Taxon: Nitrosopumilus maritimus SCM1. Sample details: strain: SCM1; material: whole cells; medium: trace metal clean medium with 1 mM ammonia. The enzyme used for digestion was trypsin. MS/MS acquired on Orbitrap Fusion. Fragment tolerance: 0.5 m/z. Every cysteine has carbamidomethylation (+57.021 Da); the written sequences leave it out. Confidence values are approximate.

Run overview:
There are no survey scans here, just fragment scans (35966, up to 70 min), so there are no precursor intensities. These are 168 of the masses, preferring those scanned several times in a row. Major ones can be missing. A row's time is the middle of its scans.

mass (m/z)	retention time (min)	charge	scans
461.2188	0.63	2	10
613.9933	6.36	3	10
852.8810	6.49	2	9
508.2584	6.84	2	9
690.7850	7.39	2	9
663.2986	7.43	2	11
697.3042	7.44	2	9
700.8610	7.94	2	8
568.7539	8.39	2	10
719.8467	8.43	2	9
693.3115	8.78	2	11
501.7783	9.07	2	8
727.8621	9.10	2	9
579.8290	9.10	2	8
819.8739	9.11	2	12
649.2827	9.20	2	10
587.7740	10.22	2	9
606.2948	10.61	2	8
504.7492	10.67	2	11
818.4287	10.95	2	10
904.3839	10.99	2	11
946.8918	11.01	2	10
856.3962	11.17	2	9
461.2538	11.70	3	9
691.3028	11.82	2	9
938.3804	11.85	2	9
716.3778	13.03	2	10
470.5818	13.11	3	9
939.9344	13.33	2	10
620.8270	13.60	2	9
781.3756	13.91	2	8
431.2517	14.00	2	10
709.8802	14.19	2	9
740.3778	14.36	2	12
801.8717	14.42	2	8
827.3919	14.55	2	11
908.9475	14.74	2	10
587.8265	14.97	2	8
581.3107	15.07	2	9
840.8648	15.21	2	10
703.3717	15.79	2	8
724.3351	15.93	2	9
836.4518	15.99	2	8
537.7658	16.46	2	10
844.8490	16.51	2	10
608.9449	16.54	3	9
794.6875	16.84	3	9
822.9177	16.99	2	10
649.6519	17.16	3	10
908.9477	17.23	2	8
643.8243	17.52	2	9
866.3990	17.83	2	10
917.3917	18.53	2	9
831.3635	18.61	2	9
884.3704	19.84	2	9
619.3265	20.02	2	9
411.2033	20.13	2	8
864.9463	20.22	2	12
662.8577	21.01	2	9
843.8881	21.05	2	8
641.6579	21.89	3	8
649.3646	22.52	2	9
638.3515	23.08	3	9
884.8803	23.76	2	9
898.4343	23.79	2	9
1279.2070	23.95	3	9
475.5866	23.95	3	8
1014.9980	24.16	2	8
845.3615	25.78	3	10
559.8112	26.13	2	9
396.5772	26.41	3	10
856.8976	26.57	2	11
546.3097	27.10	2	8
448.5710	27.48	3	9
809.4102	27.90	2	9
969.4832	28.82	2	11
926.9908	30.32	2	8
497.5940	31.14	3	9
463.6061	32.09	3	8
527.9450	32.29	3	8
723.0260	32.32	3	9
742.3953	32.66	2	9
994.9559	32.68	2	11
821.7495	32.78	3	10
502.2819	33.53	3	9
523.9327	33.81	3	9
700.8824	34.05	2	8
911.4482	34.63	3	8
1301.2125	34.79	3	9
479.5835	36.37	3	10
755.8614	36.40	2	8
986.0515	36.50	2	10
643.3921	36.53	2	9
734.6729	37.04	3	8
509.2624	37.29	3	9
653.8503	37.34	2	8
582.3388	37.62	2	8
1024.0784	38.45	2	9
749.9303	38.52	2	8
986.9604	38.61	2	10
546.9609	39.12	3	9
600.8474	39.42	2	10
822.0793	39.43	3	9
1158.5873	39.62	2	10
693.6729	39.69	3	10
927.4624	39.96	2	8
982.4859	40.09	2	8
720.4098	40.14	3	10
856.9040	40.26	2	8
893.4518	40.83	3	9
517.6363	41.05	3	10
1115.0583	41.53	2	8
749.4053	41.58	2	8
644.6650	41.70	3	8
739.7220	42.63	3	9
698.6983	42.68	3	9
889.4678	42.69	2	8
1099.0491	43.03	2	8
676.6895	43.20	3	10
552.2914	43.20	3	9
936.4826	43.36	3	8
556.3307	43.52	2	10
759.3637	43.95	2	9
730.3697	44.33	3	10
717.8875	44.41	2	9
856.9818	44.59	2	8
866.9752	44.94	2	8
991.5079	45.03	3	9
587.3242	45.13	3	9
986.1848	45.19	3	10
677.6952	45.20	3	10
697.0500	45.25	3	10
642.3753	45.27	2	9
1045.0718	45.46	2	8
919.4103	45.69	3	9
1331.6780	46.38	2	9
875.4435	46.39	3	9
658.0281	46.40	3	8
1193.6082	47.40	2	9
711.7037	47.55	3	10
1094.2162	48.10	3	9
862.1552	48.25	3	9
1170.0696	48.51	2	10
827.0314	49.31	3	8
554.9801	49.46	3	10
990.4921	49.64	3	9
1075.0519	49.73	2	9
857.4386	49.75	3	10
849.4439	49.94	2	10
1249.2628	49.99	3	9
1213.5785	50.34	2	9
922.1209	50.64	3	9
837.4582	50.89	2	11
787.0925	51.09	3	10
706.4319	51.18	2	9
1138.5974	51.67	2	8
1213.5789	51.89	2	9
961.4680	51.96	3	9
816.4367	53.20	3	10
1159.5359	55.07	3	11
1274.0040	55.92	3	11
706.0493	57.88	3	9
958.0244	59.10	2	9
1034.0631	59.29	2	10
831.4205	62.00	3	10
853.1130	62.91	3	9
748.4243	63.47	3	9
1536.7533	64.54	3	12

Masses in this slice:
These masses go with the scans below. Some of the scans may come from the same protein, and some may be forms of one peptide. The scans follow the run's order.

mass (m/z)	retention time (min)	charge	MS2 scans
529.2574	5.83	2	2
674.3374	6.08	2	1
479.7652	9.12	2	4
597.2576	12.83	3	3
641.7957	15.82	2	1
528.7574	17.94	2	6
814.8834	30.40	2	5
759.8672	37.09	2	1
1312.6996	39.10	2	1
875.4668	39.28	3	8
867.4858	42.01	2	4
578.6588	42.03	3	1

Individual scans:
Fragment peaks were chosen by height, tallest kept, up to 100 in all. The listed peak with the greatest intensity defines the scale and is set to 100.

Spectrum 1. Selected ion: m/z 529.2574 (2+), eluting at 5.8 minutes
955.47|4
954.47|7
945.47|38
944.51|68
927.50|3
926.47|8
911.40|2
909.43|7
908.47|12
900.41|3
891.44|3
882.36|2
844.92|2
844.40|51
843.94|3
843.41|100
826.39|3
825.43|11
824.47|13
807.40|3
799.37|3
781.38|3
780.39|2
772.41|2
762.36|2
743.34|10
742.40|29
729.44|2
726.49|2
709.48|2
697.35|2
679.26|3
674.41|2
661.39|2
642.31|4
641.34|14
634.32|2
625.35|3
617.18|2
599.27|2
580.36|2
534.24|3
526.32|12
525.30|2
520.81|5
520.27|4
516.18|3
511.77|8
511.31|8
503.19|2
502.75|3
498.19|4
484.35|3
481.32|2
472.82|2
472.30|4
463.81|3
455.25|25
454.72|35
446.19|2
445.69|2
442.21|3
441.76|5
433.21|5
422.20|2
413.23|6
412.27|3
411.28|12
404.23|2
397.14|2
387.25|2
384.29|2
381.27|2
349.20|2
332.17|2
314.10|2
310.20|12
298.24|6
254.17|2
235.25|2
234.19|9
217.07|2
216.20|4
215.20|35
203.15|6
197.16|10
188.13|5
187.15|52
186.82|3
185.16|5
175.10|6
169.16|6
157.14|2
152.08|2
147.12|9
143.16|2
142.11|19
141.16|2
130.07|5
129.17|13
First choice: ITTTDDTYK (confident, 99%)
Peak labels: {"y1-H2O": 129.17, "y1": 147.12, "a2": 187.15, "b2-H2O": 197.16, "b2": 215.20, "b3-H2O": 298.24, "y2": 310.20, "y3": 411.28, "y3 isotope": 412.27, "y4": 526.32, "y5": 641.34, "y5 isotope": 642.31, "y6": 742.40, "y6 isotope": 743.34, "y7": 843.41, "b8": 911.40, "y8-H2O": 926.47, "y8": 944.51, "y8 isotope": 945.47}

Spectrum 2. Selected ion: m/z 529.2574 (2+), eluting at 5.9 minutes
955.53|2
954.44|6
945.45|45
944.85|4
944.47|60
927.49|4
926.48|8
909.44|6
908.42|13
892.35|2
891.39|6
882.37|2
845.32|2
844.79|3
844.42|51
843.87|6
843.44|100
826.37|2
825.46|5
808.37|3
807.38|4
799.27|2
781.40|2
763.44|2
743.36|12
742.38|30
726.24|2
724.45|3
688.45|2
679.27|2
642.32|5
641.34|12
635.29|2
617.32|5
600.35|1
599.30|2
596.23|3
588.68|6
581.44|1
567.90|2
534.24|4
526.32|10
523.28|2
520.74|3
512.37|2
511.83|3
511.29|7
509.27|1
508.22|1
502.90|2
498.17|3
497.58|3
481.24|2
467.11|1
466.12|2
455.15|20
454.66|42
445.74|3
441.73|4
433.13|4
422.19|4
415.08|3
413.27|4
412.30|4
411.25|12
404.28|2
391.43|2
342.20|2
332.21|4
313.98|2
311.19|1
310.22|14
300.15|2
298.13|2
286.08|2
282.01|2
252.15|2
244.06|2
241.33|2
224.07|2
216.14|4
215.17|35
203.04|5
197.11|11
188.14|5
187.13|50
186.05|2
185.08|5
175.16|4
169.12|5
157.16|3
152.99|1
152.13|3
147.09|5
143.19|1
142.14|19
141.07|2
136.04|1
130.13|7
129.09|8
The same precursor as scan 1 and at about the same time. Recurring here: scan 1's y1, y2, y3, y4, y5, y6, y7 and y8.
First choice: ITTTDDTYK (confident, 99%)
Peak labels: {"y1": 147.09, "a2": 187.13, "b2-H2O": 197.11, "b2": 215.17, "b3-H2O": 298.13, "y2": 310.22, "y3": 411.25, "y3 isotope": 412.30, "y7 2+": 422.19, "y4": 526.32, "y5": 641.34, "y5 isotope": 642.32, "y6-H2O": 724.45, "y6": 742.38, "y6 isotope": 743.36, "y7-H2O": 825.46, "y7": 843.44, "y8-H2O": 926.48, "y8": 944.47}

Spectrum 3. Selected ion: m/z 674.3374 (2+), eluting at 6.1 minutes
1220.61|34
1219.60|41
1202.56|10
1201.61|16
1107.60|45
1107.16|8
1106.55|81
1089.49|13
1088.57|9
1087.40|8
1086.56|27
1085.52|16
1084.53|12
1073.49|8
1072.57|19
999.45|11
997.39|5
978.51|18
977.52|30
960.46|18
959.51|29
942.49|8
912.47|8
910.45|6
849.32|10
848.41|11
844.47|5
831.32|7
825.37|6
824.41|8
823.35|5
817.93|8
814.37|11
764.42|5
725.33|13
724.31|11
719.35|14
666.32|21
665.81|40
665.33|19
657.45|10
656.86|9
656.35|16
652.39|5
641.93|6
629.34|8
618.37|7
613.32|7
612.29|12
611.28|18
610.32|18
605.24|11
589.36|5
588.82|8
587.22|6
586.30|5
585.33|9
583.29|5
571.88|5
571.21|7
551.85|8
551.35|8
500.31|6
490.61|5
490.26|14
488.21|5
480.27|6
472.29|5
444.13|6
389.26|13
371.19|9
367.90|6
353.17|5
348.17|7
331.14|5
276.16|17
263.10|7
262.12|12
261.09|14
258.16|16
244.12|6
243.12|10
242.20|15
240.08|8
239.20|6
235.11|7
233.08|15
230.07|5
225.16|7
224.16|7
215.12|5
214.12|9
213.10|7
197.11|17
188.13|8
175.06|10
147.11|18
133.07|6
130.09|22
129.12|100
First choice: KIEEETNDIEK (confident, 99%)
Peak labels: {"y1-H2O": 129.12, "y1": 147.11, "b2-H2O": 224.16, "b2-NH3": 225.16, "b2": 242.20, "y2-H2O": 258.16, "y2": 276.16, "b3-H2O": 353.17, "b3": 371.19, "y3": 389.26, "a4": 472.29, "b4": 500.31, "y10 2+": 610.32, "y5": 618.37, "b5": 629.34, "precursor-H2O 2+": 665.81, "y6": 719.35, "b7": 844.47, "y7": 848.41, "b8-NH3": 942.49, "b8": 959.51, "y8": 977.52, "y8 isotope": 978.51, "b9": 1072.57, "b9 isotope": 1073.49, "y9-H2O": 1088.57, "y9-NH3": 1089.49, "y9": 1106.55, "b10": 1201.61, "y10": 1219.60, "y10 isotope": 1220.61}

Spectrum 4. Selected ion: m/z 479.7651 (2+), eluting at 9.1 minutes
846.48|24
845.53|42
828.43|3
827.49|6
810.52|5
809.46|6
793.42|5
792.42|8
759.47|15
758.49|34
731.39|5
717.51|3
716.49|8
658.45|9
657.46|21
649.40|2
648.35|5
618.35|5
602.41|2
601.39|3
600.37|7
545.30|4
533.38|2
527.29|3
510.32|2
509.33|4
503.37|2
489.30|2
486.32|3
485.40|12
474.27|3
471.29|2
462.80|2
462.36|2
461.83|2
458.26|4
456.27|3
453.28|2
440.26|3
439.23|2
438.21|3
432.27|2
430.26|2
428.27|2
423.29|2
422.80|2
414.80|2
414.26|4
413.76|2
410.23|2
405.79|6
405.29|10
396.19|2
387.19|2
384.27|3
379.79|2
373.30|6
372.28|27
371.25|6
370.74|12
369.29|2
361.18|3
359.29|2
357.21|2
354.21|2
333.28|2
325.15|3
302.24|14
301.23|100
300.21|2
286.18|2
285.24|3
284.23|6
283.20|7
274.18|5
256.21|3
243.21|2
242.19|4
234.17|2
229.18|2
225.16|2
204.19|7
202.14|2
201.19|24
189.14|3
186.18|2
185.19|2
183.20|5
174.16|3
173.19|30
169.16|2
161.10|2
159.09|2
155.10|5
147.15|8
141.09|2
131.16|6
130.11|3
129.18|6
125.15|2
First choice: ISTGDIAPGK (confident, 99%)
Peak labels: {"y1-H2O": 129.18, "y1": 147.15, "a2": 173.19, "b2-H2O": 183.20, "y2-H2O": 186.18, "b2": 201.19, "y2": 204.19, "a3": 274.18, "y3-H2O": 283.20, "y3": 301.23, "b3": 302.24, "b4": 359.29, "y8-H2O 2+": 370.74, "y4": 372.28, "y4 isotope": 373.30, "b5-H2O": 456.27, "b5": 474.27, "y5": 485.40, "y5 isotope": 486.32, "y6": 600.37, "y6 isotope": 601.39, "y7": 657.46, "b7": 658.45, "y8": 758.49, "y8 isotope": 759.47, "y9-H2O": 827.49, "y9": 845.53, "y9 isotope": 846.48}

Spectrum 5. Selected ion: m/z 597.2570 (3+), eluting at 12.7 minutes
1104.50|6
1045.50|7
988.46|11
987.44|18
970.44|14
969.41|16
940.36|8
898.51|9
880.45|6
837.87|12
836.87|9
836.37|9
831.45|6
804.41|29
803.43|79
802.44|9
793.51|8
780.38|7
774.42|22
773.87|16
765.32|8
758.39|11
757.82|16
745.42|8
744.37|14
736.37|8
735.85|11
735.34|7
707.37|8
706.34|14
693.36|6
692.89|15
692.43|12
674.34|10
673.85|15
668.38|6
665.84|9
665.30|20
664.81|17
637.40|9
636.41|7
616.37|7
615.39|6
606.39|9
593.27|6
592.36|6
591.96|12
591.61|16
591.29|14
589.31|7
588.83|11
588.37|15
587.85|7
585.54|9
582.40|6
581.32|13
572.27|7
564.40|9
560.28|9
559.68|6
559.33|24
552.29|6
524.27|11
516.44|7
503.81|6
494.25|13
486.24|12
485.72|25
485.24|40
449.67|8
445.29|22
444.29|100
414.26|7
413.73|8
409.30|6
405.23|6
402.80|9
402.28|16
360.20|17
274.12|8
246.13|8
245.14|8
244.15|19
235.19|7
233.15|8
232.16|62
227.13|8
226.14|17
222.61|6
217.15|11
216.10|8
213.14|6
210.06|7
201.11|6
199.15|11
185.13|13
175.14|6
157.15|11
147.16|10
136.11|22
First choice: ENYGDRHDPFDPDGR (confident, 99%)
Peak labels: {"Y immonium": 136.11, "y1-H2O": 157.15, "y1": 175.14, "a2": 216.10, "b2-H2O": 226.14, "y2": 232.16, "b2": 244.15, "y7 2+": 402.28, "y4": 444.29, "y4 isotope": 445.29, "b8-H2O 2+": 485.24, "b8 2+": 494.25, "y5": 559.33, "precursor-H2O 3+": 591.61, "y10 2+": 606.39, "b10 2+": 616.37, "b11 2+": 673.85, "y12 2+": 692.43, "y6": 706.34, "b6": 735.34, "y13 2+": 773.87, "y7": 803.43, "y7 isotope": 804.41, "b8-H2O": 969.41, "b8": 987.44, "b8 isotope": 988.46}

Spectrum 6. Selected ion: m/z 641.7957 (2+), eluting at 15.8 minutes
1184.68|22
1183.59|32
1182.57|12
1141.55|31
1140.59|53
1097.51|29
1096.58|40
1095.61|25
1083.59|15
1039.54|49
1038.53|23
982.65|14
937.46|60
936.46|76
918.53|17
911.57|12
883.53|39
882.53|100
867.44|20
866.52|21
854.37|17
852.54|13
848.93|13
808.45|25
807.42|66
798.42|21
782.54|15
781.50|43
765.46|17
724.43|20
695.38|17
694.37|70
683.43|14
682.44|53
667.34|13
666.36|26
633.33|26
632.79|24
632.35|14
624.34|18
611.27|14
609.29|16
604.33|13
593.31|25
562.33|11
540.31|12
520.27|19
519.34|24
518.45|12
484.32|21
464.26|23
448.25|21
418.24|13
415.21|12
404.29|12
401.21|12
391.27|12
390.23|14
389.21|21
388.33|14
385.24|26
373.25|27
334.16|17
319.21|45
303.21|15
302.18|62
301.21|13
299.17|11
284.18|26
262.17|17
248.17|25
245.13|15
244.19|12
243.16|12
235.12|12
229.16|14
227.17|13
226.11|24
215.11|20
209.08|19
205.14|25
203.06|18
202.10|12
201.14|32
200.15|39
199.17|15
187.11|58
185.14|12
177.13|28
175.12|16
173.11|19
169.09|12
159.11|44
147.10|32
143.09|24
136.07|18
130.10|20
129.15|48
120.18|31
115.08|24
First choice: AAGFEITESDDK (confident, 99%)
Peak labels: {"a2": 115.08, "F immonium": 120.18, "y1-H2O": 129.15, "b2": 143.09, "y1": 147.10, "b3": 200.15, "y2-H2O": 244.19, "y2-NH3": 245.13, "y2": 262.17, "a4": 319.21, "y7 2+": 404.29, "a5": 448.25, "y4": 464.26, "y5": 593.31, "precursor-H2O 2+": 632.79, "y6": 694.37, "y6 isotope": 695.38, "y7": 807.42, "y7 isotope": 808.45, "y8": 936.46, "y9": 1083.59, "y10": 1140.59, "y10 isotope": 1141.55}

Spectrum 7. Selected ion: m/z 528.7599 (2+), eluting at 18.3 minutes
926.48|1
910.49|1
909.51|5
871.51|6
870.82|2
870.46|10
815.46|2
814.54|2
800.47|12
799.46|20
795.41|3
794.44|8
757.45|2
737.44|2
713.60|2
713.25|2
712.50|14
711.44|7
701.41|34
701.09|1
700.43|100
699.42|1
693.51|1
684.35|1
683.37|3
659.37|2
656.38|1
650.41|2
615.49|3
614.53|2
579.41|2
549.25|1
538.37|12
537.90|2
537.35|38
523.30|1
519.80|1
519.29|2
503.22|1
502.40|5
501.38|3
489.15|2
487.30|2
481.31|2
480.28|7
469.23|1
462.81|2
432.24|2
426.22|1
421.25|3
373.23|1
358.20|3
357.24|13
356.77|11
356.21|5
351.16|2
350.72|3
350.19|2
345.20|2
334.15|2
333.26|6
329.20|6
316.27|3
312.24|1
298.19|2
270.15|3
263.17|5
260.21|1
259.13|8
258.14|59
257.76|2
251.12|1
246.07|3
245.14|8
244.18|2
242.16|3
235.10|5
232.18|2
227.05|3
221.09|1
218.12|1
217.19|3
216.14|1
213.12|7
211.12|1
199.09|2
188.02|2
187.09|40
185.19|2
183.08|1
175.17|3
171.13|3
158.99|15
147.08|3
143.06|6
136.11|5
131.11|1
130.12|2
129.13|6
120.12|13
First choice: DAAVYGFTGR (confident, 99%)
Peak labels: {"F immonium": 120.12, "Y immonium": 136.11, "a2": 158.99, "y1": 175.17, "b2": 187.09, "y2": 232.18, "b3": 258.14, "y3-NH3": 316.27, "a4": 329.20, "y3": 333.26, "y6 2+": 350.72, "b4": 357.24, "b4 isotope": 358.20, "y4": 480.28, "y4 isotope": 481.31, "y5": 537.35, "y6-NH3": 683.37, "y6-NH3 isotope": 684.35, "y6": 700.43, "y7": 799.46, "y7 isotope": 800.47, "y8": 870.46}

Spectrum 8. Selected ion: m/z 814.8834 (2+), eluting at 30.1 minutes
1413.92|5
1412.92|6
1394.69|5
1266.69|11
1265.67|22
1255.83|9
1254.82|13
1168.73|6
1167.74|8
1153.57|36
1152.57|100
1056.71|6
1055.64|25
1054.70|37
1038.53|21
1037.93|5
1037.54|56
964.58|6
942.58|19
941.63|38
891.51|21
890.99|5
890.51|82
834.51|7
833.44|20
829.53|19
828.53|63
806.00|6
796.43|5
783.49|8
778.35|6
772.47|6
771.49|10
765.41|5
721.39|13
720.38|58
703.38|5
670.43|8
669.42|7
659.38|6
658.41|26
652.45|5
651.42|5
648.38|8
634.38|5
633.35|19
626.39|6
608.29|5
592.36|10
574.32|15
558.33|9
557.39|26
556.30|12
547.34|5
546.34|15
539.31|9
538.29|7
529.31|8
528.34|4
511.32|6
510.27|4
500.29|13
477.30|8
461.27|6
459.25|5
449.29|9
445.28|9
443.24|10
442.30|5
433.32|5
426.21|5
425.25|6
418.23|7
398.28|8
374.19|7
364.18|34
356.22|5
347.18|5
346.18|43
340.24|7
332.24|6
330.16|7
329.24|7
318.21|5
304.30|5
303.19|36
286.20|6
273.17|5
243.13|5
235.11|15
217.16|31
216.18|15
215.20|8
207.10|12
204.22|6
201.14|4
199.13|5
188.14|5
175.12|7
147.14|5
First choice: FSEIDFGLSSQDQR (confident, 99%)
Peak labels: {"y1": 175.12, "a2": 207.10, "b2-H2O": 217.16, "b2": 235.11, "y2-NH3": 286.20, "y2": 303.19, "b3-H2O": 346.18, "b3": 364.18, "y3": 418.23, "a4": 449.29, "b4-H2O": 459.25, "b4": 477.30, "y4-H2O": 528.34, "y4-NH3": 529.31, "y4": 546.34, "y4 isotope": 547.34, "b5-H2O": 574.32, "b5": 592.36, "y5": 633.35, "y5 isotope": 634.38, "y6-NH3": 703.38, "y6": 720.38, "b7-H2O": 778.35, "b7": 796.43, "precursor-H2O 2+": 806.00, "y7": 833.44, "y7 isotope": 834.51, "y8": 890.51, "y9": 1037.54, "y10": 1152.57, "y10 isotope": 1153.57, "y11": 1265.67, "y11 isotope": 1266.69, "y12": 1394.69}

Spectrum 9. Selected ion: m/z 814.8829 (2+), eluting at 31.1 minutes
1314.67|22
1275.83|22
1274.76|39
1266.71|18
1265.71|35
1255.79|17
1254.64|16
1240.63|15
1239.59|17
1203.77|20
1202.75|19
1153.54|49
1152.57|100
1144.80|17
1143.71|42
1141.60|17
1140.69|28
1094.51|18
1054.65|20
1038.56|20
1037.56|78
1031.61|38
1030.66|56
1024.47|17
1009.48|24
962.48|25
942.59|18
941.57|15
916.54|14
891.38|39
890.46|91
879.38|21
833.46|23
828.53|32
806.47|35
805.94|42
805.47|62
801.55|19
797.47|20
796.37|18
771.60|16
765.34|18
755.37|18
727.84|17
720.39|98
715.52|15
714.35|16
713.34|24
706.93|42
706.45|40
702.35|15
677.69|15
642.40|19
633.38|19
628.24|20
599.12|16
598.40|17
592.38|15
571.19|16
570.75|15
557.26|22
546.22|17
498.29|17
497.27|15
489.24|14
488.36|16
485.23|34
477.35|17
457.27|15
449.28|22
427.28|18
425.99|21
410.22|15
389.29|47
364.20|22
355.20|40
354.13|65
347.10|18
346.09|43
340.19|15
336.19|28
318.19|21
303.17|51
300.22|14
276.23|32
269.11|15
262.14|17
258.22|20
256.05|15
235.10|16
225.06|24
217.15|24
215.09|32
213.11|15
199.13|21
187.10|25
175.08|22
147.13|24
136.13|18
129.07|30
Same precursor as scan 8. Shared peaks include that scan's y4, y5, y6, y7, y8, y9, y10 and y11.
First choice: FSEIDFGLSSQDQR (confident, 99%)
Peak labels: {"y1": 175.08, "b2-H2O": 217.15, "b2": 235.10, "y2": 303.17, "a3": 336.19, "b3-H2O": 346.09, "b3": 364.20, "a4": 449.28, "b4": 477.35, "y4": 546.22, "b5": 592.38, "y5": 633.38, "y6-H2O": 702.35, "y6": 720.39, "b7": 796.37, "precursor-H2O 2+": 805.94, "y7": 833.46, "y8": 890.46, "y8 isotope": 891.38, "y9": 1037.56, "y9 isotope": 1038.56, "y10": 1152.57, "y10 isotope": 1153.54, "y11": 1265.71, "y11 isotope": 1266.71}

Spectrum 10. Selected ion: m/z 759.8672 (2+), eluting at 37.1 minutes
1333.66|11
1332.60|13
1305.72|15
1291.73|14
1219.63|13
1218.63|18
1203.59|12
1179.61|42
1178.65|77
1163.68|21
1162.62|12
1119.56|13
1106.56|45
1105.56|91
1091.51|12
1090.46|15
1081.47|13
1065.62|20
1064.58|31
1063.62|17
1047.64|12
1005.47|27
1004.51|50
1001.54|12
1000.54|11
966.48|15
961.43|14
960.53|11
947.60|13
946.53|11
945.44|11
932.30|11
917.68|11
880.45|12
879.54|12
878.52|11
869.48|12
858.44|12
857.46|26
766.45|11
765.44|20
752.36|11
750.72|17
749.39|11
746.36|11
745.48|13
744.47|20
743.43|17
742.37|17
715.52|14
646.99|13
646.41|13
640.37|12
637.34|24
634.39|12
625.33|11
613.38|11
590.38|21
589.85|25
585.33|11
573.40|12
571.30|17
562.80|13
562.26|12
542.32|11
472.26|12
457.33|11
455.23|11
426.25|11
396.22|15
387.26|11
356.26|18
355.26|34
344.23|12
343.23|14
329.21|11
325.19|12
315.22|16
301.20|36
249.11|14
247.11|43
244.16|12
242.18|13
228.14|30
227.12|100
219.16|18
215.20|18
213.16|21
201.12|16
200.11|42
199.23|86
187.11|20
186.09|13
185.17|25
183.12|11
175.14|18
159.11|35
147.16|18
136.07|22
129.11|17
First choice: SVNITFDEAGFYR (confident, 99%)
Peak labels: {"Y immonium": 136.07, "a2": 159.11, "y1": 175.14, "b2": 187.11, "b3": 301.20, "b4-H2O": 396.22, "y4": 542.32, "y5": 613.38, "y6": 742.37, "y7": 857.46, "y7 isotope": 858.44, "b9-NH3": 960.53, "y8": 1004.51, "y8 isotope": 1005.47, "y9": 1105.56, "y9 isotope": 1106.56, "b11-H2O": 1163.68, "y10": 1218.63, "y10 isotope": 1219.63, "y11": 1332.60, "y11 isotope": 1333.66}

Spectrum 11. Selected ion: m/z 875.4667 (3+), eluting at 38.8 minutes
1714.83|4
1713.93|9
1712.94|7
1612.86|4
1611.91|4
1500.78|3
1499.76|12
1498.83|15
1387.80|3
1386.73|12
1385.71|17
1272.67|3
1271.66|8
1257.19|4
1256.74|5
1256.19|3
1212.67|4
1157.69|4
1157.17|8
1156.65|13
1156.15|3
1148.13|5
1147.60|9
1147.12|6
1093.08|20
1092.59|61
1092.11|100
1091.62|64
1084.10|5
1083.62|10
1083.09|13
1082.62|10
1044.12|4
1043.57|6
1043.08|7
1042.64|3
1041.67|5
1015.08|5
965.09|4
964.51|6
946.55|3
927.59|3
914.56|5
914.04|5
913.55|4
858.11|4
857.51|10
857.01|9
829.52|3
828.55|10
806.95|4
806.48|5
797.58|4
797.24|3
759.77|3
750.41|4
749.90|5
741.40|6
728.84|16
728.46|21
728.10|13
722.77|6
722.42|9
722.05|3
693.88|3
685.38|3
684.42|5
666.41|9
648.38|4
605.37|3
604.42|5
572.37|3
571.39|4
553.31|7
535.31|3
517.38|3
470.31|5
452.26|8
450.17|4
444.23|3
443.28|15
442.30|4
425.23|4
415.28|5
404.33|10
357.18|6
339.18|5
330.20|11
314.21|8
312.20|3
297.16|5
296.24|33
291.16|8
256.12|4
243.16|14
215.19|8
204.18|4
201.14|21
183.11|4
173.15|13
First choice: ISIEPGTTITIINDDNVSHSILSGK (confident, 99%)
Peak labels: {"a2": 173.15, "b2": 201.14, "y2": 204.18, "y3": 291.16, "b3-H2O": 296.24, "b3": 314.21, "y4": 404.33, "b4": 443.28, "b4 isotope": 444.23, "y5": 517.38, "y6": 604.42, "y21-H2O 3+ or y21-NH3 3+": 722.42, "y21 3+": 728.46, "y14 2+": 749.90, "y15 2+": 806.48, "y8": 828.55, "y8 isotope": 829.52, "y16 2+": 857.01, "y17 2+": 913.55, "y9": 927.59, "y10": 1041.67, "y10 isotope": 1042.64, "y20 2+": 1043.08, "y21-H2O 2+": 1082.62, "y21 2+": 1091.62, "y22 2+": 1156.15, "y11": 1156.65, "y23 2+": 1212.67, "y24 2+": 1256.19, "y12": 1271.66, "y12 isotope": 1272.67, "y13": 1385.71, "y13 isotope": 1386.73, "y14": 1498.83, "y14 isotope": 1499.76, "y15": 1611.91, "y15 isotope": 1612.86, "y16": 1712.94}

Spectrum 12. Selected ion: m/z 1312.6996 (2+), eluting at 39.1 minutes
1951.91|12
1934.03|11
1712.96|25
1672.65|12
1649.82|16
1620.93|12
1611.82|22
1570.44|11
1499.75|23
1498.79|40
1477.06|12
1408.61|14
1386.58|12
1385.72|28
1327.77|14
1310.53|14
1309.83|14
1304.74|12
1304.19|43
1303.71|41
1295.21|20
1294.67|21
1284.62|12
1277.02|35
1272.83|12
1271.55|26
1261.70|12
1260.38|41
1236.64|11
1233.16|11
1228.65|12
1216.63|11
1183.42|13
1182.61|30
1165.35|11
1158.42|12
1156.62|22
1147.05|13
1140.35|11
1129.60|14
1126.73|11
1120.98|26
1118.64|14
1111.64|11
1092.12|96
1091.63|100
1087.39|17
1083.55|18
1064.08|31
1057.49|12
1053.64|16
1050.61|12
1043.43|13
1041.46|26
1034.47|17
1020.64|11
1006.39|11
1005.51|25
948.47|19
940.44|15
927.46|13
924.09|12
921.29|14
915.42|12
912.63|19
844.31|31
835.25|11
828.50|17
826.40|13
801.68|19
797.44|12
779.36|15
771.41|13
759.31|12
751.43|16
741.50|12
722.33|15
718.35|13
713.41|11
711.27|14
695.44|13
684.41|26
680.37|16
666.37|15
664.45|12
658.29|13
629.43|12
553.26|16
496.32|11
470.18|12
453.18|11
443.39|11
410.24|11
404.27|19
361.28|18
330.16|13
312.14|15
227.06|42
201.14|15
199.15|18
The same neutral mass as scan 11, at another charge and at about the same time. Shared peaks include scan 11's y10, y11, y12, y13, y14, y15, y16 and y21 2+.
First choice: ISIEPGTTITIINDDNVSHSILSGK (fairly confident, 90%) / ISEIPGTTITIINDDNVSHSILSGK (doubtful, 5%)
Peak labels for the first candidate: {"b2": 201.14, "y4": 404.27, "b4": 443.39, "b7-H2O": 680.37, "y7": 741.50, "a8": 771.41, "y8": 828.50, "b9": 912.63, "y9": 927.46, "y10": 1041.46, "y21 2+": 1091.63, "b11": 1126.73, "y11": 1156.62, "y12": 1271.55, "precursor-H2O 2+": 1303.71, "y13": 1385.72, "y13 isotope": 1386.58, "y14": 1498.79, "y14 isotope": 1499.75, "y15": 1611.82, "y16": 1712.96}

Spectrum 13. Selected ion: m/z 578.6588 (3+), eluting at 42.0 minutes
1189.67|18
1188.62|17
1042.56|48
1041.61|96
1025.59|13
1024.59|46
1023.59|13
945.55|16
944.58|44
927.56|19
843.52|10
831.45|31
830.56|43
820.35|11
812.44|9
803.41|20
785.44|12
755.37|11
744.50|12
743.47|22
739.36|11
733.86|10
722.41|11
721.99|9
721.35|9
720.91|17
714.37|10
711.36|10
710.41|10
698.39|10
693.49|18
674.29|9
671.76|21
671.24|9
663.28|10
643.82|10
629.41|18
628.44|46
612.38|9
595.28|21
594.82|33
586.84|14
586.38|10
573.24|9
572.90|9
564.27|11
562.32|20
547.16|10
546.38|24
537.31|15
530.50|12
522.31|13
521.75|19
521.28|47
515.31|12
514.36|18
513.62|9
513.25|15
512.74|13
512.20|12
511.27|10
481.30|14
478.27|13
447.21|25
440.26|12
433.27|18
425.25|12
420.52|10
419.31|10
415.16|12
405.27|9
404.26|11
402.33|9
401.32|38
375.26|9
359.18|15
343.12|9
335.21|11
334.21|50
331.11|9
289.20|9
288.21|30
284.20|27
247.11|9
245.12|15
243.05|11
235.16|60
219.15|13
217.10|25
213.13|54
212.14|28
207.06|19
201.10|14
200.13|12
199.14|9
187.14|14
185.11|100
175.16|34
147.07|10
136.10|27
First choice: IVAYVFPNSDNLILR (confident, 99%)
Peak labels: {"Y immonium": 136.10, "y1": 175.16, "a2": 185.11, "b2": 213.13, "b3": 284.20, "y2": 288.21, "y3": 401.32, "y3 isotope": 402.33, "a4": 419.31, "b4": 447.21, "y4": 514.36, "y9 2+": 521.28, "b5": 546.38, "precursor-H2O 3+": 572.90, "y10 2+": 594.82, "y5": 628.44, "y5 isotope": 629.41, "b6": 693.49, "y6": 743.47, "y6 isotope": 744.50, "y7": 830.56, "y8": 944.58, "y8 isotope": 945.55, "y9": 1041.61, "y9 isotope": 1042.56, "y10": 1188.62}

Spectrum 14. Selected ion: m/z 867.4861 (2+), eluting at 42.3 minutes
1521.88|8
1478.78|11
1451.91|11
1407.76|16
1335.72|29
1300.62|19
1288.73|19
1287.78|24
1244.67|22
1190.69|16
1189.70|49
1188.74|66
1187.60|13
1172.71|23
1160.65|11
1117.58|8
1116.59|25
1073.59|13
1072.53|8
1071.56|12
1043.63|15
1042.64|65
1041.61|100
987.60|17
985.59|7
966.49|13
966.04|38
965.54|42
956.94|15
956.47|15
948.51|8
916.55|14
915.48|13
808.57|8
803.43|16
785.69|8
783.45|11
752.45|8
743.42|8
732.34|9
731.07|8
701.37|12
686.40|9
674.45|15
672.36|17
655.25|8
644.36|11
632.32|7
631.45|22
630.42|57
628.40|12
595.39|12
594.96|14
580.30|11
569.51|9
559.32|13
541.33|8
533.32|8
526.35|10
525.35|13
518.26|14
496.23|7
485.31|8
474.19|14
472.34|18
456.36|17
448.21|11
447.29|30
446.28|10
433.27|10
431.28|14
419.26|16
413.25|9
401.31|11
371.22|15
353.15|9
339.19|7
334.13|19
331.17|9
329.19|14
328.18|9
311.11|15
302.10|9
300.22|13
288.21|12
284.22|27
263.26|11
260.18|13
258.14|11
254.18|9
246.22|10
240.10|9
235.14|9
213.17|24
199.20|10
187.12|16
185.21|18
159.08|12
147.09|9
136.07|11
Same neutral mass as scan 13, at another charge and at about the same time. Recurring here: that scan's b4, y2, y3, y5, y6, y9, y10 and y10 2+.
First choice: IVAYVFPNSDNLILR (confident, 99%)
Peak labels: {"Y immonium": 136.07, "a2": 185.21, "b2": 213.17, "b3": 284.22, "y2": 288.21, "y3": 401.31, "a4": 419.26, "b4": 447.29, "b4 isotope": 448.21, "y10 2+": 594.96, "y5": 628.40, "y11 2+": 644.36, "y6": 743.42, "y9": 1041.61, "y9 isotope": 1042.64, "y10": 1188.74, "y10 isotope": 1189.70, "y11": 1287.78, "y11 isotope": 1288.73, "y13": 1521.88}

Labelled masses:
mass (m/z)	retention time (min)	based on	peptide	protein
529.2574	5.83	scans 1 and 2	ITTTDDTYK	Blue (type 1) copper domain-containing protein (A9A4Z5)
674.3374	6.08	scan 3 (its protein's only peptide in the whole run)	KIEEETNDIEK	Uncharacterized protein (A9A3H3) (rests on one peptide)
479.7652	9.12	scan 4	ISTGDIAPGK	Blue (type 1) copper domain-containing protein (A9A4Z5)
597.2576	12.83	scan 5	ENYGDRHDPFDPDGR	Blue (type 1) copper domain-containing protein (A9A4Z5)
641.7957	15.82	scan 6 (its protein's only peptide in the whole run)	AAGFEITESDDK	Signal recognition particle, subunit SRP19 (SRP19) (A9A202) (rests on one peptide)
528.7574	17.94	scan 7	DAAVYGFTGR	Blue (type 1) copper domain-containing protein (A9A4Z5)
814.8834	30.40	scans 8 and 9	FSEIDFGLSSQDQR	Blue (type 1) copper domain-containing protein (A9A4Z5)
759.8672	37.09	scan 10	SVNITFDEAGFYR	Blue (type 1) copper domain-containing protein (A9A4Z5)
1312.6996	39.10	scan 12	ISIEPGTTITIINDDNVSHSILSGK	Blue (type 1) copper domain-containing protein (A9A4Z5)
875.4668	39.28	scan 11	ISIEPGTTITIINDDNVSHSILSGK	Blue (type 1) copper domain-containing protein (A9A4Z5)
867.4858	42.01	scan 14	IVAYVFPNSDNLILR	Blue (type 1) copper domain-containing protein (A9A4Z5)
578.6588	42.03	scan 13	IVAYVFPNSDNLILR	Blue (type 1) copper domain-containing protein (A9A4Z5)

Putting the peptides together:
- Scans 1, 2, 4, 5, 7, 8, 9, 10, 11, 12, 13 and 14: 8 peptides of Blue (type 1) copper domain-containing protein (Nmar_0004, A9A4Z5). These scans cover residues 48-61, 125-143, 204-266 and 277-291 of its 298 residues.